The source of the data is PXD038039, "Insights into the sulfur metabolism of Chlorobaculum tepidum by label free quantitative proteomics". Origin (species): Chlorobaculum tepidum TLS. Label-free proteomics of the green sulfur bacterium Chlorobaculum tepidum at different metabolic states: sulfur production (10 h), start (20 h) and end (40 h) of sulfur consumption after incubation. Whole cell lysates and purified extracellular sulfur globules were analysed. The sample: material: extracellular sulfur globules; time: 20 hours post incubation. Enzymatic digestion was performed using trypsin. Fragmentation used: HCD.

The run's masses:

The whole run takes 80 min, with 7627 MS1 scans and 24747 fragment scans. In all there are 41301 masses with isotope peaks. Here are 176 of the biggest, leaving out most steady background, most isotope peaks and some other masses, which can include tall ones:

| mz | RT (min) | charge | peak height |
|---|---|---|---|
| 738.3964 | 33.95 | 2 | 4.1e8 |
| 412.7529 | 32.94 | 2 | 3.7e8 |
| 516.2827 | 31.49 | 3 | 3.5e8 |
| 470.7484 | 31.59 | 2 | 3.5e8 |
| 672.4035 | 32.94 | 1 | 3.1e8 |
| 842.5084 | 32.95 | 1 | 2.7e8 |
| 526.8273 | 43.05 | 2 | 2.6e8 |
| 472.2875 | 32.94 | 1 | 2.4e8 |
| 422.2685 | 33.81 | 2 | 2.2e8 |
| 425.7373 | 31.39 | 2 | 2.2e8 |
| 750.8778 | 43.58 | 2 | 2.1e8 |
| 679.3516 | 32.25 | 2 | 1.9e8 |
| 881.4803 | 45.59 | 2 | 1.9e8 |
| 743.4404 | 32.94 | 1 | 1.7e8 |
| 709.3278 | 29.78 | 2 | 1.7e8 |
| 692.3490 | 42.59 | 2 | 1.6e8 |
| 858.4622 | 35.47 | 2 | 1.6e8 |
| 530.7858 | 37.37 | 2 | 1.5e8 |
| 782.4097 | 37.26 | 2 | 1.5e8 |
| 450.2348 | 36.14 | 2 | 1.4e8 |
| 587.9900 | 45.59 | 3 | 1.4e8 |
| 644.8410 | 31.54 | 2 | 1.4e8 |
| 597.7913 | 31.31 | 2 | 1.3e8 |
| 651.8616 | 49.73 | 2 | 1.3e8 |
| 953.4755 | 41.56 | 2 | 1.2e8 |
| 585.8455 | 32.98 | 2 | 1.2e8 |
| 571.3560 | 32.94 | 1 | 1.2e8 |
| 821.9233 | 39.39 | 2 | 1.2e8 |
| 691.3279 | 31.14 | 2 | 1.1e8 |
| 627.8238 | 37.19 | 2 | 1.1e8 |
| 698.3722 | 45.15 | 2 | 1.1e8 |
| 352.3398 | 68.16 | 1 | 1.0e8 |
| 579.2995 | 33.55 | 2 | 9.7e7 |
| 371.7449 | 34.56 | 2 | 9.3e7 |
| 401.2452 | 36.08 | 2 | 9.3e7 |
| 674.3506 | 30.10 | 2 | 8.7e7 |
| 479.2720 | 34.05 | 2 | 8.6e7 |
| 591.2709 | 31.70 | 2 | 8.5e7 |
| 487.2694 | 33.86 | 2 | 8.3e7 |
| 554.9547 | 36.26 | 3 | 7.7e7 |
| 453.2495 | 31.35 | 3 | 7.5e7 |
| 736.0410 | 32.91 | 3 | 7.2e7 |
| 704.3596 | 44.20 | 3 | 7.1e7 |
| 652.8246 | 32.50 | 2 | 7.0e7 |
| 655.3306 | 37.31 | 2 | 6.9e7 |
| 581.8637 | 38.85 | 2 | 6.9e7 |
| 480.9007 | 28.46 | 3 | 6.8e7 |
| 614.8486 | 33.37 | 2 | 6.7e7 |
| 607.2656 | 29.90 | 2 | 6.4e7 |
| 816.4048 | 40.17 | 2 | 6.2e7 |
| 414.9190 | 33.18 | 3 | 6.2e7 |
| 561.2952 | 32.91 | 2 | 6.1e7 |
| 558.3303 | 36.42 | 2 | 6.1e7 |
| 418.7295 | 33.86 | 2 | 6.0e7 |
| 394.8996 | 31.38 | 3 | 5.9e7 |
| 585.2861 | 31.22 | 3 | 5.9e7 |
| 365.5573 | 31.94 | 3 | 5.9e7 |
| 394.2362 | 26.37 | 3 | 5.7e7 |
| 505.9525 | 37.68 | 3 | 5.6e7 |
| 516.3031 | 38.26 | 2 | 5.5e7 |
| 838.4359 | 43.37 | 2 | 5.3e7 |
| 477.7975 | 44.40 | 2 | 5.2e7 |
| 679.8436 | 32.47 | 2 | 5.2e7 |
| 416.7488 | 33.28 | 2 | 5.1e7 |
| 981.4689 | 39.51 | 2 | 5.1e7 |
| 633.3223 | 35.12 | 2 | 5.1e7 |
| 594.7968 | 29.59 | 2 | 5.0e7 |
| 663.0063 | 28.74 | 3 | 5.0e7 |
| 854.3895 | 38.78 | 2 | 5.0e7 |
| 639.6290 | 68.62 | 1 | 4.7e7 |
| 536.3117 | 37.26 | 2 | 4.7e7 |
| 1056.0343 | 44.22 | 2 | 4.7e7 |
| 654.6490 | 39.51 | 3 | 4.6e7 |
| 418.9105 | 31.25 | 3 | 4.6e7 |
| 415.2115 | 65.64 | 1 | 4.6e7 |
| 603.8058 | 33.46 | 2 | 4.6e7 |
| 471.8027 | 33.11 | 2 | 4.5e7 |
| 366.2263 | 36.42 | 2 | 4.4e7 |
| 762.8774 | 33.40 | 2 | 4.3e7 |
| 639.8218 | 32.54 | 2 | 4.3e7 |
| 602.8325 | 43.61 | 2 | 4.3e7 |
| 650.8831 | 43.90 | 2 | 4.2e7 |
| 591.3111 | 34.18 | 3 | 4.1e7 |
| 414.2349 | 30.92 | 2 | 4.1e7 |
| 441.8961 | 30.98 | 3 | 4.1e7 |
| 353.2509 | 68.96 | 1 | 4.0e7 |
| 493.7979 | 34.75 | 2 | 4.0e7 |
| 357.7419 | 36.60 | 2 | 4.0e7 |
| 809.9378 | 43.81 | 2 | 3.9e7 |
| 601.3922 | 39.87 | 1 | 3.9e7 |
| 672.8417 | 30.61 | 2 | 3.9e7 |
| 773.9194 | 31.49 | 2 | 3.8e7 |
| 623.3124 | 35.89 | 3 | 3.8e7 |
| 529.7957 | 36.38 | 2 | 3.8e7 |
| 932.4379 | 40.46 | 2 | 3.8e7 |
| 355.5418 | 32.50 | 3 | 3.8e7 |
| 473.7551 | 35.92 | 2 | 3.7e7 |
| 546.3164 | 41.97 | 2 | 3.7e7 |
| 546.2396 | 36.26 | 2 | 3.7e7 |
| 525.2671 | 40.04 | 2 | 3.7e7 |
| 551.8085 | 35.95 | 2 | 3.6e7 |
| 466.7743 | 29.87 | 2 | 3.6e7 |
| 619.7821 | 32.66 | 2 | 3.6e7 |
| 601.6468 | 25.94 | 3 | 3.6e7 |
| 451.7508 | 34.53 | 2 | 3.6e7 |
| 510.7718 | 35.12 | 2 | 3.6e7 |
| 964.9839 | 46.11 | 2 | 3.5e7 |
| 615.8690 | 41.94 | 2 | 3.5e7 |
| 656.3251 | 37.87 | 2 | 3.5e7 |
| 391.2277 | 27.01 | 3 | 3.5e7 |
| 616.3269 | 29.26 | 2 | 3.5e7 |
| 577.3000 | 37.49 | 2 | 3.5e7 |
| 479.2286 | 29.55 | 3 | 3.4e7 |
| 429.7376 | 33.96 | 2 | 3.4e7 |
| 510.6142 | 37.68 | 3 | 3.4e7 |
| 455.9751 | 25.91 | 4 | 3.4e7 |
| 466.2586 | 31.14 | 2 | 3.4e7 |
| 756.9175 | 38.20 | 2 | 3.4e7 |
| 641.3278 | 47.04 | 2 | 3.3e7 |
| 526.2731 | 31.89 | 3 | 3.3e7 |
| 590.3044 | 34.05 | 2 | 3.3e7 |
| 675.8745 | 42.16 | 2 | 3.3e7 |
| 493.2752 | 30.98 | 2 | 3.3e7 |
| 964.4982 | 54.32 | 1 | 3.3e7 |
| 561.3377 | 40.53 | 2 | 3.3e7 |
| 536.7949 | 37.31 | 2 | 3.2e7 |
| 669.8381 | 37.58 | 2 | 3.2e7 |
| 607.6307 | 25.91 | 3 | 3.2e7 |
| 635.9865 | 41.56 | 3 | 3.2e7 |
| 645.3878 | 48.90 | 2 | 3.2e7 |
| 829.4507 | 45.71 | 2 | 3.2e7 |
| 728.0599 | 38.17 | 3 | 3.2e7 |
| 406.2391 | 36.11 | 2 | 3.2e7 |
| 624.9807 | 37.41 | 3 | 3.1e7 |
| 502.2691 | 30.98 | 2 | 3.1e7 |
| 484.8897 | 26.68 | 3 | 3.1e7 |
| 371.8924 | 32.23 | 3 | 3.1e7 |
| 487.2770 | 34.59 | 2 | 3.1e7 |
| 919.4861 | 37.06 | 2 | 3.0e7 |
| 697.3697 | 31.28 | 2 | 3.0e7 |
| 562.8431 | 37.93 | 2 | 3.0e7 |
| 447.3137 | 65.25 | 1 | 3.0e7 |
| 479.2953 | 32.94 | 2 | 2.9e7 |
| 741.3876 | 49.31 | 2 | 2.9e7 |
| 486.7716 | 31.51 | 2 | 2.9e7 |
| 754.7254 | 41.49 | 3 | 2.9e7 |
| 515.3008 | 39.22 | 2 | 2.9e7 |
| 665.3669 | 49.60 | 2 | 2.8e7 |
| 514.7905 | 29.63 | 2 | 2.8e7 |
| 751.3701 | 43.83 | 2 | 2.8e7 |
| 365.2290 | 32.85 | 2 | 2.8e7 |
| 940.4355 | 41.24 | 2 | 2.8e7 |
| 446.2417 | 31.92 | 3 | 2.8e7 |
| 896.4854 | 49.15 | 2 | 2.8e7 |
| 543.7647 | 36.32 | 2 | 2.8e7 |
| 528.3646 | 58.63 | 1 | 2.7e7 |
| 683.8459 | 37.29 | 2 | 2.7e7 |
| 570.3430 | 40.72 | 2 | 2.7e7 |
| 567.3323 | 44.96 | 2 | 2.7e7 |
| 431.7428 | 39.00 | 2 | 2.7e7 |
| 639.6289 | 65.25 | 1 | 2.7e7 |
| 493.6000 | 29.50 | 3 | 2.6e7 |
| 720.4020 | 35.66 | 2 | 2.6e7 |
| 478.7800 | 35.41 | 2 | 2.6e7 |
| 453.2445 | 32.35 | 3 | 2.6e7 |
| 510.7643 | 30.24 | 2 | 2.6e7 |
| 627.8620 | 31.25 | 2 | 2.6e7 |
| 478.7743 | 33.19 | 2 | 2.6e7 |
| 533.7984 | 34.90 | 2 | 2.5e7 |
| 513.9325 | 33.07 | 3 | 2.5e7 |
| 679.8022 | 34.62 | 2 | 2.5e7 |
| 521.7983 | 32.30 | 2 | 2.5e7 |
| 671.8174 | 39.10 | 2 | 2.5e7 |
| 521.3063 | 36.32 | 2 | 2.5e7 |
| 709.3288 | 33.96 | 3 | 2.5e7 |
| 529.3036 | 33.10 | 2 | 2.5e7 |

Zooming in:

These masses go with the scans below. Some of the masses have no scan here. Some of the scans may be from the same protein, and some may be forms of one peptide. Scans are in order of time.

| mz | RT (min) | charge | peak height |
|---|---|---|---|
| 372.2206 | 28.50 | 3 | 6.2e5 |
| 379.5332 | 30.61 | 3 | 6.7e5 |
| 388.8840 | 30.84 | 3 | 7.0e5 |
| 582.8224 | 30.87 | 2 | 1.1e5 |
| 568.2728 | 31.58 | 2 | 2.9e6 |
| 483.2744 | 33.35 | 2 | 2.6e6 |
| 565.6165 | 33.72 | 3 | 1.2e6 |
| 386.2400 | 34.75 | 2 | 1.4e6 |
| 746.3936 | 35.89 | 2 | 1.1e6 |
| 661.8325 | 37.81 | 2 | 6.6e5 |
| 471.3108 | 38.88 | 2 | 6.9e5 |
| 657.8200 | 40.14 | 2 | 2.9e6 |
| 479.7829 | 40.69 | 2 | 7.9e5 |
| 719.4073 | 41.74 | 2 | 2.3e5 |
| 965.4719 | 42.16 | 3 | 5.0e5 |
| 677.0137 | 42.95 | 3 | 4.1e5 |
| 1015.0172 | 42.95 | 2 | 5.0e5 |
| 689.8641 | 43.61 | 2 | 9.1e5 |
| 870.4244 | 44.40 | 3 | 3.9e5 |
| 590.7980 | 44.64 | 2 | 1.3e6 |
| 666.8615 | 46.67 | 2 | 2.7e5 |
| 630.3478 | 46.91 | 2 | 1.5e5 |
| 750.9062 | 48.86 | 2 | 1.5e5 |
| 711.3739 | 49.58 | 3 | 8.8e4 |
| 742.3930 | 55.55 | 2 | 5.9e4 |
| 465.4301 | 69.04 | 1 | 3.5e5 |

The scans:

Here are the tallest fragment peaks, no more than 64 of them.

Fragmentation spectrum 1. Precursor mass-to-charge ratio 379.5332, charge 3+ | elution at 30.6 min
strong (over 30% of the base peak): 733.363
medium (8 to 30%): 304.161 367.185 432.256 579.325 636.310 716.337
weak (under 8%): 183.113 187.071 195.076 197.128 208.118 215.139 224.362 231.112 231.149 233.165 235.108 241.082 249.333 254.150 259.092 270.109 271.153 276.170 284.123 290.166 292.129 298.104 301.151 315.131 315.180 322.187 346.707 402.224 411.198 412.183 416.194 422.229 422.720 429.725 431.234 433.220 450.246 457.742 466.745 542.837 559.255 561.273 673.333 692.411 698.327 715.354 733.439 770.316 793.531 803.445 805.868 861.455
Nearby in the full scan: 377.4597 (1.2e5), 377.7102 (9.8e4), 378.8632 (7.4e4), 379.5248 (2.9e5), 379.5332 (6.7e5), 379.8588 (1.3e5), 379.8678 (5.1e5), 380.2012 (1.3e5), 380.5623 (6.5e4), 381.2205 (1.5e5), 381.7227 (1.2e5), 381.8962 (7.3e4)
Possible sequences:
#1 AGFKPGEQFR (near certain)
Peak annotations: 322.187 (y2+), 450.246 (y3+), 636.310 (y5+), 733.363 (y6+), 367.185 (y6++), 861.455 (y7+), 431.234 (y7++), 433.220 (y3-NH3+), 561.273 (y4-H2O+), 715.354 (y6-H2O+), 716.337 (y6-NH3+), 422.229 (y7-H2O++), 422.720 (y7-NH3++), 187.071 (int(GE)), 276.170 (int(FK)), 284.123 (int(PGE)), 315.131 (int(GEQ)), 412.183 (int(PGEQ))

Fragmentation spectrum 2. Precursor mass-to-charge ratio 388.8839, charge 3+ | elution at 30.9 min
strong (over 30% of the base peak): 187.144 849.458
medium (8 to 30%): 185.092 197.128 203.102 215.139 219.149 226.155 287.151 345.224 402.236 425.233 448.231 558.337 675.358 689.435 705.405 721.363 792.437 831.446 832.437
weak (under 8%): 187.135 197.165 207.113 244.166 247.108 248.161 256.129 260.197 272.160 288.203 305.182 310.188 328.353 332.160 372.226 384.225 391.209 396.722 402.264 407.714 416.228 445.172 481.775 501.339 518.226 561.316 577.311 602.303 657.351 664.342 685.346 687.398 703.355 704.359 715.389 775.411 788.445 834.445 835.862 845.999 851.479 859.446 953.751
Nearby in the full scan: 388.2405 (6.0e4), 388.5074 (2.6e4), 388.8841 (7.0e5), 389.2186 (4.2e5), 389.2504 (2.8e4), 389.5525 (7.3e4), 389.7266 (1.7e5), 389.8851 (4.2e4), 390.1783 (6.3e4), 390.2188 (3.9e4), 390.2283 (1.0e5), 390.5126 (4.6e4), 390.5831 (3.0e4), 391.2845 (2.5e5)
Possible sequences:
#1 TTLGSFRPGTK (near certain)
Peak annotations: 248.161 (y2+), 305.182 (y3+), 402.236 (y4+), 558.337 (y5+), 705.405 (y6+), 792.437 (y7+), 396.722 (y7++), 849.458 (y8+), 425.233 (y8++), 481.775 (y9++), 203.102 (b2+), 384.225 (y4-H2O+), 687.398 (y6-H2O+), 775.411 (y7-NH3+), 831.446 (y8-H2O+), 832.437 (y8-NH3+), 416.228 (y8-H2O++), 185.092 (b2-H2O+), 187.144 (int(TL-CO)), 197.128 (int(TL-H2O)), 215.139 (int(TL)), 256.129 (int(PGT)), 272.160 (int(TLG)), 391.209 (int(SFR)), 448.231 (int(GSFR))

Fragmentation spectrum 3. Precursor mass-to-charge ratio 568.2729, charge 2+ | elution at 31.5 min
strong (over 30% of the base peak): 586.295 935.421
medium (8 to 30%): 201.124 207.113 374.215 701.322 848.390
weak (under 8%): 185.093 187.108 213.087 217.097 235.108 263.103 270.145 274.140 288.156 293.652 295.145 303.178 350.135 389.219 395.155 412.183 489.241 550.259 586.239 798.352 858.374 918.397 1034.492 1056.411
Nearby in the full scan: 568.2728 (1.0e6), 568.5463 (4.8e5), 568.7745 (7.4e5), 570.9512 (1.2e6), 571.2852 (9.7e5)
Possible sequences:
#1 TVSFDPDAQR (near certain)
Peak annotations: 303.178 (y2+), 374.215 (y3+), 489.241 (y4+), 586.295 (y5+), 293.652 (y5++), 701.322 (y6+), 848.390 (y7+), 935.421 (y8+), 1034.492 (y9+), 201.124 (b2+), 288.156 (b3+), 918.397 (y8-NH3+), 270.145 (b3-H2O+), 185.093 (int(DP-CO)), 187.108 (int(VS)), 207.113 (int(SF-CO)), 213.087 (int(DP)), 217.097 (int(SF-H2O)), 235.108 (int(SF)), 263.103 (int(FD)), 350.135 (int(SFD)), 412.183 (int(PDAQ))

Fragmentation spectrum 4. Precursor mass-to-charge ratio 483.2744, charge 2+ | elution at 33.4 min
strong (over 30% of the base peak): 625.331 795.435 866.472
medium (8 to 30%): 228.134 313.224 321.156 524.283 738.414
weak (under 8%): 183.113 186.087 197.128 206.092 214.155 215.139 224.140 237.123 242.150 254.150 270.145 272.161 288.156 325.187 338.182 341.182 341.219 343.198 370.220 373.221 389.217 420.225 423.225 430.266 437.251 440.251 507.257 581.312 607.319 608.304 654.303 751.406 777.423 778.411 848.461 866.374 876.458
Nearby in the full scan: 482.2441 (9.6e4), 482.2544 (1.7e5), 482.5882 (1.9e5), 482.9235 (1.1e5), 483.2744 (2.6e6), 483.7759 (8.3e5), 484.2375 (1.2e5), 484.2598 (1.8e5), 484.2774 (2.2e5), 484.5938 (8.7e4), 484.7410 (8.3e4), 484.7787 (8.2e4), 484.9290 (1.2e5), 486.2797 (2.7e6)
Possible sequences:
#1 VAGITSVYR (near certain)
Peak annotations: 338.182 (y2+), 437.251 (y3+), 524.283 (y4+), 625.331 (y5+), 738.414 (y6+), 795.435 (y7+), 866.472 (y8+), 228.134 (b3+), 341.219 (b4+), 321.156 (y2-NH3+), 420.225 (y3-NH3+), 507.257 (y4-NH3+), 607.319 (y5-H2O+), 608.304 (y5-NH3+), 777.423 (y7-H2O+), 778.411 (y7-NH3+), 389.217 (y7-H2O++), 848.461 (y8-H2O+), 313.224 (a4+), 197.128 (int(IT-H2O)), 215.139 (int(IT)), 242.150 (int(AGI)), 254.150 (int(GIT-H2O)), 270.145 (int(TSV-H2O)), 272.161 (int(GIT)), 288.156 (int(TSV)), 343.198 (int(AGIT))

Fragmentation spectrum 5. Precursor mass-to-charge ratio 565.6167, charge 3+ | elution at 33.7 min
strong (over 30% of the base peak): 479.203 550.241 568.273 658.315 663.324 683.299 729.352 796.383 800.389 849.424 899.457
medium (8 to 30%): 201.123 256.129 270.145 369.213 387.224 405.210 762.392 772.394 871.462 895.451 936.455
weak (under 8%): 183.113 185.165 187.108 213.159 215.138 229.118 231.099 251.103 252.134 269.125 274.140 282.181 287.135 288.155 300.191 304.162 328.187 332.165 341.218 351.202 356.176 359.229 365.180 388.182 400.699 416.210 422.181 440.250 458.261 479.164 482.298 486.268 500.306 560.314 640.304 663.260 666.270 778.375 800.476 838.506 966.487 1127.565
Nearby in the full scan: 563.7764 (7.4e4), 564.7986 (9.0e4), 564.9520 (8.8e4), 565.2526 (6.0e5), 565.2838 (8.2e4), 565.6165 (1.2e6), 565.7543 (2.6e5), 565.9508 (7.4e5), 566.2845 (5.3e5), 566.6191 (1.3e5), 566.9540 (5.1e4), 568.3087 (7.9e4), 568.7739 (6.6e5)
Possible sequences:
#1 VRTEGDAAVLDYTER (near certain)
Peak annotations: 304.162 (y2+), 405.210 (y3+), 568.273 (y4+), 683.299 (y5+), 796.383 (y6+), 895.451 (y7+), 966.487 (y8+), 486.268 (b4+), 658.315 (b6+), 729.352 (b7+), 365.180 (b7++), 800.389 (b8+), 400.699 (b8++), 899.457 (b9+), 1127.565 (b11+), 287.135 (y2-NH3+), 388.182 (y3-NH3+), 666.270 (y5-NH3+), 778.375 (y6-H2O+), 640.304 (b6-H2O+), 356.176 (b7-H2O++), 772.394 (a8+), 871.462 (a9+), 185.165 (int(VL-CO)), 201.123 (int(LD-CO)), 213.159 (int(VL)), 229.118 (int(LD)), 231.099 (int(TE)), 328.187 (int(VLD))

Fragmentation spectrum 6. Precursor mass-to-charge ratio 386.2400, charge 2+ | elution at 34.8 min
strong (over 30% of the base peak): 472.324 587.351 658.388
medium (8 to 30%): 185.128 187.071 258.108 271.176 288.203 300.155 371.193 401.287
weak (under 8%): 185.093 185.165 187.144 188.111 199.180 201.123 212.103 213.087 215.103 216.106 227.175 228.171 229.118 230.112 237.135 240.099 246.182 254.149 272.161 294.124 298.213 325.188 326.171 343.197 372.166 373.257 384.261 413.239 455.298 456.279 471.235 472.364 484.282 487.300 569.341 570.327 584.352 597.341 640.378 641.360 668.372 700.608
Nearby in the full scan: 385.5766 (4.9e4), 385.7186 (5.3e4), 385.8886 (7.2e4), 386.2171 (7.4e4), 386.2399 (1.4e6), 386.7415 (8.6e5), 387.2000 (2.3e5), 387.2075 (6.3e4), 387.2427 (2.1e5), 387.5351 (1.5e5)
Possible sequences:
#1 LADALIR (near certain)
Peak annotations: 288.203 (y2+), 401.287 (y3+), 472.324 (y4+), 587.351 (y5+), 658.388 (y6+), 185.128 (b2+), 300.155 (b3+), 371.193 (b4+), 271.176 (y2-NH3+), 384.261 (y3-NH3+), 455.298 (y4-NH3+), 569.341 (y5-H2O+), 570.327 (y5-NH3+), 640.378 (y6-H2O+), 641.360 (y6-NH3+), 272.161 (a3+), 343.197 (a4+), 187.071 (int(AD)), 199.180 (int(LI-CO)), 227.175 (int(LI)), 258.108 (int(ADA)), 298.213 (int(ALI)), 413.239 (int(DALI))

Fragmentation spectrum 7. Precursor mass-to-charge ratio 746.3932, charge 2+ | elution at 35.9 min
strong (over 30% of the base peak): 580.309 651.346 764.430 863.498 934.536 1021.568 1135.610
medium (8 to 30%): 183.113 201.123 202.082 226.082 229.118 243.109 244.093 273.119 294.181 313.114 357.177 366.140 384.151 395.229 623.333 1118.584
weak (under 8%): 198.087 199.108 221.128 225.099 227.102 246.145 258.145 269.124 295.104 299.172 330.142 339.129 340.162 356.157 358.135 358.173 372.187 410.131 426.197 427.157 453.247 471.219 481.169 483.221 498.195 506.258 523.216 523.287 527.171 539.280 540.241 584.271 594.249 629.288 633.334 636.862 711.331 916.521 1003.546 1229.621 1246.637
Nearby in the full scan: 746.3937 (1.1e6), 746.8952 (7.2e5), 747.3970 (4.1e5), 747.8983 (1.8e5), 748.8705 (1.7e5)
Possible sequences:
#1 LDQNSAVLAGQTFK (near certain)
Peak annotations: 294.181 (y2+), 395.229 (y3+), 523.287 (y4+), 580.309 (y5+), 651.346 (y6+), 764.430 (y7+), 863.498 (y8+), 934.536 (y9+), 1021.568 (y10+), 1135.610 (y11+), 229.118 (b2+), 357.177 (b3+), 471.219 (b4+), 629.288 (b6+), 506.258 (y4-NH3+), 633.334 (y6-H2O+), 916.521 (y9-H2O+), 1118.584 (y11-NH3+), 1246.637 (y12-NH3+), 623.333 (y12-H2O++), 540.241 (b5-H2O+), 711.331 (b7-NH3+), 201.123 (a2+), 202.082 (int(NS)), 243.109 (int(QN)), 244.093 (int(DQ)), 258.145 (int(SAV)), 273.119 (int(NSA)), 330.142 (int(QNS)), 358.135 (int(DQN)), 358.173 (int(AGQT)), 372.187 (int(NSAV))

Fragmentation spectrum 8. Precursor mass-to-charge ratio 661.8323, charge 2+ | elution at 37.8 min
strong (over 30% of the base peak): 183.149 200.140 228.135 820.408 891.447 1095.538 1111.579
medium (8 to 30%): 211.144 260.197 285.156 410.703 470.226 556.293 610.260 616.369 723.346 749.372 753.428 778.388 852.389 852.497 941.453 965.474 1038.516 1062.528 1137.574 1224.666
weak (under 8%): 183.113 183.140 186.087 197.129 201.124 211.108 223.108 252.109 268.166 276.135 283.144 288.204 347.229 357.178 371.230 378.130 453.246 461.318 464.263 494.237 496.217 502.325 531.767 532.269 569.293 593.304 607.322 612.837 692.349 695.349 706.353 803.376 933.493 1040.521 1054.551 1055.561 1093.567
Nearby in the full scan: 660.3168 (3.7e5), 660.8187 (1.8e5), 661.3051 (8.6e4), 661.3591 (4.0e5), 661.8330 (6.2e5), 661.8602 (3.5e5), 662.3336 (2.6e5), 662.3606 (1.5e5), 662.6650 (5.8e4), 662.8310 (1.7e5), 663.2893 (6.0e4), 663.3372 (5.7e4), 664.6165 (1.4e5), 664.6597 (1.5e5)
Possible sequences:
#1 NLGFAAGNNAAFR (near certain)
Peak annotations: 464.263 (y4+), 692.349 (y6+), 749.372 (y7+), 820.408 (y8+), 410.703 (y8++), 891.447 (y9+), 1038.516 (y10+), 1095.538 (y11+), 228.135 (b2+), 285.156 (b3+), 803.376 (y8-NH3+), 211.108 (b2-NH3+), 556.293 (b6-H2O+), 200.140 (a2+), 276.135 (int(GFA))

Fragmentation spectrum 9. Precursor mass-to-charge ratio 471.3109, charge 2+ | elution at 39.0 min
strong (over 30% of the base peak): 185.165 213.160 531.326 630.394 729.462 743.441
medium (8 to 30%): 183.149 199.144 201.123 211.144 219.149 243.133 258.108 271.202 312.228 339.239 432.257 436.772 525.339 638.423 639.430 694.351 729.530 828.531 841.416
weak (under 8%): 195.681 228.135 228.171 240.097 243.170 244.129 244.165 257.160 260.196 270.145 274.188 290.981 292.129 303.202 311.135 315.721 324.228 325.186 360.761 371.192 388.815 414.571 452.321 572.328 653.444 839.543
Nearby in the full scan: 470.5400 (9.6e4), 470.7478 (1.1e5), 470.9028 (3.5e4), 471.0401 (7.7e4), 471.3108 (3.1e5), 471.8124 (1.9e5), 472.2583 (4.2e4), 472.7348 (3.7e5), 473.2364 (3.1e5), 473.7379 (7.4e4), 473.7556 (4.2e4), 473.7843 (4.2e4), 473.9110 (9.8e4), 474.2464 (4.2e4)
Possible sequences:
#1 IVVVVGSIR (near certain)
Peak annotations: 432.257 (y4+), 531.326 (y5+), 630.394 (y6+), 729.462 (y7+), 828.531 (y8+), 213.160 (b2+), 312.228 (b3+), 257.160 (y5-H2O++), 185.165 (a2+), 199.144 (int(VV)), 201.123 (int(SI)), 244.129 (int(VGS))

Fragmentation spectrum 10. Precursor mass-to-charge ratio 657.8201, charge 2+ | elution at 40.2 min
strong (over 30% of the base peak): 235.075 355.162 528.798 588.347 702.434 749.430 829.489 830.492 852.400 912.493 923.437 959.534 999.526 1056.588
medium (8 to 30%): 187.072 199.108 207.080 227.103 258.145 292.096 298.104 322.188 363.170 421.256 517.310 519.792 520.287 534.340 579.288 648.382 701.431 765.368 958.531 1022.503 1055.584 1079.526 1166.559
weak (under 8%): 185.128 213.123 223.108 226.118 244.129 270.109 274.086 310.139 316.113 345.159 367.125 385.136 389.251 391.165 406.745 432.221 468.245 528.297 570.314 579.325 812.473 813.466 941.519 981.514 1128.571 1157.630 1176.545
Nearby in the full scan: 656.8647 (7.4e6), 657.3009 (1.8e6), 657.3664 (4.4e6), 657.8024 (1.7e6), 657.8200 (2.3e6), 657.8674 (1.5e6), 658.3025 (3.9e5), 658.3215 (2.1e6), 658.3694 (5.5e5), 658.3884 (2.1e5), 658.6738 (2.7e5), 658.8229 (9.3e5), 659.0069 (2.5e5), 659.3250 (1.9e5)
Possible sequences:
#1 EGESYTNLVFR (near certain)
Peak annotations: 322.188 (y2+), 421.256 (y3+), 534.340 (y4+), 648.382 (y5+), 749.430 (y6+), 912.493 (y7+), 999.526 (y8+), 1128.571 (y9+), 187.072 (b2+), 316.113 (b3+), 517.310 (y4-NH3+), 981.514 (y8-H2O+), 298.104 (b3-H2O+), 385.136 (b4-H2O+)
Probable co-eluting peptide: M(+15.99)SGVASWFQER [z=2] - 235.075 (b2+), 292.096 (b3+), 391.165 (b4+), 432.221 (y3+), 579.288 (y4+), 765.368 (y5+), 852.400 (y6+), 923.437 (y7+), 1022.503 (y8+), 1079.526 (y9+), 1166.559 (y10+)

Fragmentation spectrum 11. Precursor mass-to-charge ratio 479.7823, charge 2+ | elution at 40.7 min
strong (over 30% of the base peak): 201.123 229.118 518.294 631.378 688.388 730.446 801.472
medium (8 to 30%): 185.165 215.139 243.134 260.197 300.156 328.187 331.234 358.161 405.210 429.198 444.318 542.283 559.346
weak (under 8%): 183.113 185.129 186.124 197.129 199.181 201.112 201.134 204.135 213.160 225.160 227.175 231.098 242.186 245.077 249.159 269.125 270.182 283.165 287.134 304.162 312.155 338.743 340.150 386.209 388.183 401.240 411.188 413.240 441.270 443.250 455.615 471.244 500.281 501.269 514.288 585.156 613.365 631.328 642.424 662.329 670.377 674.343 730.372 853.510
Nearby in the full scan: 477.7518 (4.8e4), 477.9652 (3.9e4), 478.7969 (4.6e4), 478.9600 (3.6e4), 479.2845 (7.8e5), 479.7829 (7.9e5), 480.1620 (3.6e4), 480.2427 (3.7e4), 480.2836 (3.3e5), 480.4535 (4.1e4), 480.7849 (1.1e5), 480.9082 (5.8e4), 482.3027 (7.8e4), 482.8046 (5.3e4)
Possible sequences:
#1 DLVILTER (near certain)
Peak annotations: 304.162 (y2+), 405.210 (y3+), 518.294 (y4+), 631.378 (y5+), 730.446 (y6+), 229.118 (b2+), 328.187 (b3+), 441.270 (b4+), 287.134 (y2-NH3+), 388.183 (y3-NH3+), 500.281 (y4-H2O+), 501.269 (y4-NH3+), 613.365 (y5-H2O+), 201.123 (a2+), 185.165 (int(LV-CO)), 197.129 (int(LT-H2O)), 199.181 (int(IL-CO)), 213.160 (int(LV)), 215.139 (int(LT)), 227.175 (int(IL)), 231.098 (int(TE))
Probable co-eluting peptide: GVIEDIALK [z=2] - 260.197 (y2+), 270.182 (b3+), 331.234 (y3+), 444.318 (y4+), 559.346 (y5+), 688.388 (y6+), 801.472 (y7+)

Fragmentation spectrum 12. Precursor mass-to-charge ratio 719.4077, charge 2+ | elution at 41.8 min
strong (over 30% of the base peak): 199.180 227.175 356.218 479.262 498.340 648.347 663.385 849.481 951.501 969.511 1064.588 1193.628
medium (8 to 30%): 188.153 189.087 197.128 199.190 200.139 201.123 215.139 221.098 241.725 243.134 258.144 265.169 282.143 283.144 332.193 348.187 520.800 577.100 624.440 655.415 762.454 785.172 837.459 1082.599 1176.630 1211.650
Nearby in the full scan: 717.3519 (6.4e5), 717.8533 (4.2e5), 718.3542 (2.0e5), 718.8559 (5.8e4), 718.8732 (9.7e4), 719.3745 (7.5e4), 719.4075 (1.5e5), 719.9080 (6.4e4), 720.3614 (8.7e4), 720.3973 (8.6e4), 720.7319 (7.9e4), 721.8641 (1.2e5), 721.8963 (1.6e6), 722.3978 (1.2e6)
Possible sequences: no peptide assigned

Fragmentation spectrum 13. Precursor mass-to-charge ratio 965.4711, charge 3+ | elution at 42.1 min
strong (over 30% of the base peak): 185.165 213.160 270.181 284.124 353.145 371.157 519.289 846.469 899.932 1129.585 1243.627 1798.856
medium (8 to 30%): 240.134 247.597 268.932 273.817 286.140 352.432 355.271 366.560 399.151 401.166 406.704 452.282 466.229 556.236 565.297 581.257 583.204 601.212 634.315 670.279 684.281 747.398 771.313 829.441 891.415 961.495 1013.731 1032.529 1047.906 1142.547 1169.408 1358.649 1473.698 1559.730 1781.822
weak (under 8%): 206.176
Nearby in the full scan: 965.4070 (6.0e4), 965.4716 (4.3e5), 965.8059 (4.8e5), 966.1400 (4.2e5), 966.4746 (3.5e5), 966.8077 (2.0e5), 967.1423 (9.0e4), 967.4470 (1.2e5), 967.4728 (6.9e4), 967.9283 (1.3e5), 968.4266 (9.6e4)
Possible sequences:
#1 VIGIDDPADSIPAASNDNPADVLDSKER (very likely)
Peak annotations: 519.289 (y4+), 634.315 (y5+), 747.398 (y6+), 846.469 (y7+), 961.495 (y8+), 1032.529 (y9+), 1129.585 (y10+), 565.297 (y10++), 1243.627 (y11+), 1358.649 (y12+), 1559.730 (y14+), 1798.856 (y17+), 899.932 (y17++), 213.160 (b2+), 270.181 (b3+), 829.441 (y7-NH3+), 1781.822 (y17-NH3+), 891.415 (y17-NH3++), 185.165 (a2+), 240.134 (int(PAA)), 284.124 (int(DPA)), 286.140 (int(GID)), 371.157 (int(PADS)), 399.151 (int(DDPA)), 401.166 (int(GIDD)), 556.236 (int(PAASND))

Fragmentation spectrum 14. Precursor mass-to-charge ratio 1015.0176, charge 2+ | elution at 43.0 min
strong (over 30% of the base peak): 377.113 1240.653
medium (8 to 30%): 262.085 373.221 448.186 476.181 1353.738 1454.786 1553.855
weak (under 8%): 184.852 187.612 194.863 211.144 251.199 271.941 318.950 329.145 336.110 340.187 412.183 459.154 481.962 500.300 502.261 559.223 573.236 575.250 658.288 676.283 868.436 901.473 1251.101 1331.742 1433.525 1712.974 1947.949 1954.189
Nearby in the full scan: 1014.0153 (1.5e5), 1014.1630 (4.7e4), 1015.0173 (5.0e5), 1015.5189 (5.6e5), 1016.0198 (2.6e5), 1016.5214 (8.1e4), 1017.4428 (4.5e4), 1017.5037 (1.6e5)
Possible sequences:
#1 M(+15.99)NDVVTIPLEATQVEPTR (near certain)
Peak annotations: 373.221 (y3+), 502.261 (y4+), 901.473 (y8+), 1240.653 (y11+), 1353.738 (y12+), 1454.786 (y13+), 1553.855 (y14+), 262.085 (b2+), 377.113 (b3+), 476.181 (b4+), 575.250 (b5+), 412.183 (b4-CH4SO+), 459.154 (b4-NH3+), 658.288 (b6-H2O+), 448.186 (a4+), 211.144 (int(IP)), 329.145 (int(NDV)), 340.187 (int(PLE))

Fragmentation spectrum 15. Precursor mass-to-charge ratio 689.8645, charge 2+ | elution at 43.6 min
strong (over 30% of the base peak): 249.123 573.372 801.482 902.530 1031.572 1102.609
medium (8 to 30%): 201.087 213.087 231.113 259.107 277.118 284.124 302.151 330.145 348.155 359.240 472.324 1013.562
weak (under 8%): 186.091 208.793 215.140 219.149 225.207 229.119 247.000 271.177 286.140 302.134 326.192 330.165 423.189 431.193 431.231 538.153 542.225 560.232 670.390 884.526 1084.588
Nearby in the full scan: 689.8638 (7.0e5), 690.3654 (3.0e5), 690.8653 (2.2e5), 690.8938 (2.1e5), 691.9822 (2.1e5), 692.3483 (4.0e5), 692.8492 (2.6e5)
Possible sequences:
#1 EFAETLDTIAIR (near certain)
Peak annotations: 359.240 (y3+), 472.324 (y4+), 573.372 (y5+), 801.482 (y7+), 902.530 (y8+), 1031.572 (y9+), 1102.609 (y10+), 277.118 (b2+), 348.155 (b3+), 271.177 (y2-NH3+), 670.390 (y6-H2O+), 884.526 (y8-H2O+), 1013.562 (y9-H2O+), 259.107 (b2-H2O+), 330.145 (b3-H2O+), 560.232 (b5-H2O+), 249.123 (a2+), 201.087 (int(AE)), 215.140 (int(TL)), 229.119 (int(LD)), 284.124 (int(AET-H2O)), 302.134 (int(AET)), 330.165 (int(TLD))

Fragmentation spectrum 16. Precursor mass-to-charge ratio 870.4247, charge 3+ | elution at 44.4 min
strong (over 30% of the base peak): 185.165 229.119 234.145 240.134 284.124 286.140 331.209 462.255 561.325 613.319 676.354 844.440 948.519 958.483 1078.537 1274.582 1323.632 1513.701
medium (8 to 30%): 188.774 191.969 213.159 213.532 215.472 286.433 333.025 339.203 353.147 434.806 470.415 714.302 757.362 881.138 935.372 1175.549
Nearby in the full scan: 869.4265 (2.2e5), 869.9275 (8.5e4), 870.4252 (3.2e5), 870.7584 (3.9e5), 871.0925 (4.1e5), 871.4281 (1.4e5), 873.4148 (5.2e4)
Compared with scan 13, the neutral mass is about 285.14 Da lighter. The peaks in common include that scan's b2+. Moved by the same mass: that scan's y4+ to 234.145 (y2+ here), y6+ to 462.255 (y4+ here), y7+ to 561.325 (y5+ here), y8+ to 676.354 (y6+ here), y10+ to 844.440 (y8+ here).
Possible sequences:
#1 VIGIDDPADSIPAASNDNPADVLDSK (very likely)
Peak annotations: 234.145 (y2+), 462.255 (y4+), 561.325 (y5+), 676.354 (y6+), 844.440 (y8+), 958.483 (y9+), 1274.582 (y12+), 1513.701 (y15+), 757.362 (y15++), 213.159 (b2+), 613.319 (b6+), 1078.537 (b11-H2O+), 185.165 (a2+), 229.119 (int(ID)), 240.134 (int(PAA)), 284.124 (int(DPA)), 286.140 (int(GID))

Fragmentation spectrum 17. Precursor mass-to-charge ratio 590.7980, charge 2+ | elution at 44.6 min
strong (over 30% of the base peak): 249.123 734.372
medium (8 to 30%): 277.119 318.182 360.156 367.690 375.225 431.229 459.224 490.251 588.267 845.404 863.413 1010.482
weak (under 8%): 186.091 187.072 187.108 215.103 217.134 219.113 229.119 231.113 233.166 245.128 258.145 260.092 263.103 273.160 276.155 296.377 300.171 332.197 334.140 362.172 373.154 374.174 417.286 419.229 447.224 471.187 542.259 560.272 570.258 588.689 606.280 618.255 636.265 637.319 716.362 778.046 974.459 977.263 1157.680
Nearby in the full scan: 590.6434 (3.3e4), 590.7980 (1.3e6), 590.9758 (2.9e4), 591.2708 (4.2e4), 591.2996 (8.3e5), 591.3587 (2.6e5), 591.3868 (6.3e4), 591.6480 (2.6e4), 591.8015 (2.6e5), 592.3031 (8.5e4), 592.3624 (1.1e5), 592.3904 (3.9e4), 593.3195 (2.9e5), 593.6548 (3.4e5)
Possible sequences:
#1 GIFEPFDVEK (near certain)
Peak annotations: 276.155 (y2+), 375.225 (y3+), 490.251 (y4+), 637.319 (y5+), 734.372 (y6+), 367.690 (y6++), 863.413 (y7+), 1010.482 (y8+), 318.182 (b3+), 447.224 (b4+), 258.145 (y2-H2O+), 716.362 (y6-H2O+), 845.404 (y7-H2O+), 300.171 (b3-H2O+), 419.229 (a4+), 187.108 (int(DV-CO)), 215.103 (int(DV)), 217.134 (int(PF-CO)), 229.119 (int(VE)), 245.128 (int(PF)), 249.123 (int(FE-CO)), 263.103 (int(FD)), 277.119 (int(FE)), 360.156 (int(PFD)), 362.172 (int(FDV)), 374.174 (int(FEP)), 459.224 (int(PFDV)), 588.267 (int(PFDVE))

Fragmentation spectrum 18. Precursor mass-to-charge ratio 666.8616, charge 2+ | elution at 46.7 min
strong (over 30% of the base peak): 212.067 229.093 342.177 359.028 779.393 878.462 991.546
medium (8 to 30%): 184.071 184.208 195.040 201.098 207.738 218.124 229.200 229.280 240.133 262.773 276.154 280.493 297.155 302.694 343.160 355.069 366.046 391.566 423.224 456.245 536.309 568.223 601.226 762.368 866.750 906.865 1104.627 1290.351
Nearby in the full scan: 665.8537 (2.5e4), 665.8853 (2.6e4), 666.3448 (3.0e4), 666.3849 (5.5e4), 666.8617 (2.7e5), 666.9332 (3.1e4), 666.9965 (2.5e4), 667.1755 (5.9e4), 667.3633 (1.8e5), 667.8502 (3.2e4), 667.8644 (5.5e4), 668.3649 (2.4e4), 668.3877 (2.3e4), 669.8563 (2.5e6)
Possible sequences:
#1 NNLIVQDLFEK (near certain)
Peak annotations: 276.154 (y2+), 423.224 (y3+), 536.309 (y4+), 779.393 (y6+), 878.462 (y7+), 991.546 (y8+), 1104.627 (y9+), 229.093 (b2+), 342.177 (b3+), 762.368 (y6-NH3+), 212.067 (b2-NH3+), 201.098 (a2+), 343.160 (int(VQD)), 456.245 (int(IVQD))

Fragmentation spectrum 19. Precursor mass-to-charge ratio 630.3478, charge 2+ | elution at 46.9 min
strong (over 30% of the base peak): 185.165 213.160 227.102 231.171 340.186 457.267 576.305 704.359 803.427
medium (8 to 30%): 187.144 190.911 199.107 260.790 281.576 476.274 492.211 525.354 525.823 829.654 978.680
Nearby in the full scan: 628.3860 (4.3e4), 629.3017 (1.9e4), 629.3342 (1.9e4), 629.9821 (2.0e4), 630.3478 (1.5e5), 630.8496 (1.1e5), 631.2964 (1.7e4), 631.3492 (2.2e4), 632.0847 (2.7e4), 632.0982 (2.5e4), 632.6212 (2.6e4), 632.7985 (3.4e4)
Possible sequences: unknown

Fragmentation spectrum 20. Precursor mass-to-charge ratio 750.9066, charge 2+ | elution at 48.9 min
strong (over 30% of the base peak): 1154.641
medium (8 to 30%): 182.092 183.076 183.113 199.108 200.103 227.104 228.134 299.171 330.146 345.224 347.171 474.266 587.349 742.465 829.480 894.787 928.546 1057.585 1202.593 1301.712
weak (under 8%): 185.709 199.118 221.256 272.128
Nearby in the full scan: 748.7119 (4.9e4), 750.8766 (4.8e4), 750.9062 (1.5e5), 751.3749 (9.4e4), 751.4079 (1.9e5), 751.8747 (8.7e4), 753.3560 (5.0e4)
Possible sequences:
#1 QAFPEVEILELGR (near certain)
Peak annotations: 345.224 (y3+), 474.266 (y4+), 587.349 (y5+), 829.480 (y7+), 928.546 (y8+), 1057.585 (y9+), 1154.641 (y10+), 1301.712 (y11+), 200.103 (b2+), 347.171 (b3+), 182.092 (b2-H2O+), 183.076 (b2-NH3+), 330.146 (b3-NH3+), 199.108 (int(PE-CO)), 227.104 (int(PE))

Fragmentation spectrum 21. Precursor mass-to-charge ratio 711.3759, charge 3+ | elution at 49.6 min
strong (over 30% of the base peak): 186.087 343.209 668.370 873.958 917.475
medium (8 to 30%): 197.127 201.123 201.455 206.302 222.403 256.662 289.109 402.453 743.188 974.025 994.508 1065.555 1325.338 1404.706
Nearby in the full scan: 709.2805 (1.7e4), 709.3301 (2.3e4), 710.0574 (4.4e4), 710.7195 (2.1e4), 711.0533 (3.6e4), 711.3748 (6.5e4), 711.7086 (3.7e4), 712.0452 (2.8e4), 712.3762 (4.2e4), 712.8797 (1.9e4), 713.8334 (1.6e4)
Possible sequences: no peptide assigned

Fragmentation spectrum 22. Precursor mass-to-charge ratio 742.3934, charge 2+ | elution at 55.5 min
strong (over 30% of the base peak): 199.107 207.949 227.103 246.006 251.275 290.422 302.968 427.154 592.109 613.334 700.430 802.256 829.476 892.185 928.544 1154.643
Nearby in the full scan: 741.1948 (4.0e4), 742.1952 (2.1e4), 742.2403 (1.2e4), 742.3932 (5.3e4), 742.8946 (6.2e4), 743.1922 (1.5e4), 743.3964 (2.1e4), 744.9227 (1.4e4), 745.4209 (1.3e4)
Relative to scan 20, the neutral mass is about 17.03 Da lighter. Shared peaks include that scan's y7+, y8+ and y10+.
Possible sequences:
#1 (-17.03)-QAFPEVEILELGR (very likely)
Peak annotations: 700.430 (y6+), 829.476 (y7+), 928.544 (y8+), 1154.643 (y10+)

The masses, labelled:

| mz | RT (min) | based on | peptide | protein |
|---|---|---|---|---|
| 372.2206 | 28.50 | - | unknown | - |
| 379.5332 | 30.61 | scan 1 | AGFKPGEQFR | dacA |
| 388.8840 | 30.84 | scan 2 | TTLGSFRPGTK | ribE |
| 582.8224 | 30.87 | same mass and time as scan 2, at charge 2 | TTLGSFRPGTK | ribE |
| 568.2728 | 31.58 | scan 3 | TVSFDPDAQR | hisD |
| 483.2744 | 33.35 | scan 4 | VAGITSVYR | hisD |
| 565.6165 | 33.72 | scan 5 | VRTEGDAAVLDYTER | hisD |
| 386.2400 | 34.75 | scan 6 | LADALIR | NADPH-dependent FMN reductase-like domain-containing protein (Q8KCF9) |
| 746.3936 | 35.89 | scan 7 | LDQNSAVLAGQTFK | plsX |
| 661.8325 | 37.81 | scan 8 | NLGFAAGNNAAFR | Glycosyl transferase (Q8KAF3) |
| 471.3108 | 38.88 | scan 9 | IVVVVGSIR | NADPH-dependent FMN reductase-like domain-containing protein (Q8KCF9) |
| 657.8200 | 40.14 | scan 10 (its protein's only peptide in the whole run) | EGESYTNLVFR | Uncharacterized protein (Q8KF45) (rests on one peptide) |
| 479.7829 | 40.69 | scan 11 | DLVILTER | dacA |
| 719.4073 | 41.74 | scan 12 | unknown | - |
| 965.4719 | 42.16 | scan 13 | VIGIDDPADSIPAASNDNPADVLDSKER | RNA polymerase sigma factor (Q8KFP4) |
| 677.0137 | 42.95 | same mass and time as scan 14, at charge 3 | M(+15.99)NDVVTIPLEATQVEPTR | dacA |
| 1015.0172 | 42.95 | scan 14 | M(+15.99)NDVVTIPLEATQVEPTR | dacA |
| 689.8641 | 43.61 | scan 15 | EFAETLDTIAIR | fabD |
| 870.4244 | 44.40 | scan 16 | VIGIDDPADSIPAASNDNPADVLDSK | RNA polymerase sigma factor (Q8KFP4) |
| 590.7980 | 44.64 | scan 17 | GIFEPFDVEK | plsX |
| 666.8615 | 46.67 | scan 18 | NNLIVQDLFEK | ptsI |
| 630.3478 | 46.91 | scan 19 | unknown | - |
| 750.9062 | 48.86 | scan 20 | QAFPEVEILELGR | Glycosyl transferase (Q8KAF3) |
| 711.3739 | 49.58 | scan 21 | unknown | - |
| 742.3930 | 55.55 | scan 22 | (-17.03)-QAFPEVEILELGR | Glycosyl transferase (Q8KAF3) |
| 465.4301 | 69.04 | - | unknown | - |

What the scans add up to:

- Scans 1, 11 and 14: 3 peptides of D-alanyl-D-alanine carboxypeptidase (dacA, Q8KCZ2). These scans cover residues 88-115 and 184-191 of its 474 residues.
- Scans 3, 4 and 5: 3 peptides of Histidinol dehydrogenase (hisD, Q8KEY6). These scans cover residues 21-30, 39-53 and 175-183 of its 428 residues.
- Scans 6 and 9: 2 peptides of NADPH-dependent FMN reductase-like domain-containing protein (CT1462, Q8KCF9). These scans cover residues 6-14 and 22-28 of its 187 residues.
- Scans 7 and 17: 2 peptides of Phosphate acyltransferase (plsX, Q8KAP3). These scans cover residues 259-282 of its 331 residues.
- Scans 8, 20 and 22: 2 peptides of Glycosyl transferase (CT2209, Q8KAF3). These scans cover residues 53-78 of its 285 residues.
- Scans 13 and 16: 2 peptides of RNA polymerase sigma factor (CT0278, Q8KFP4). These scans cover residues 85-112 of its 178 residues.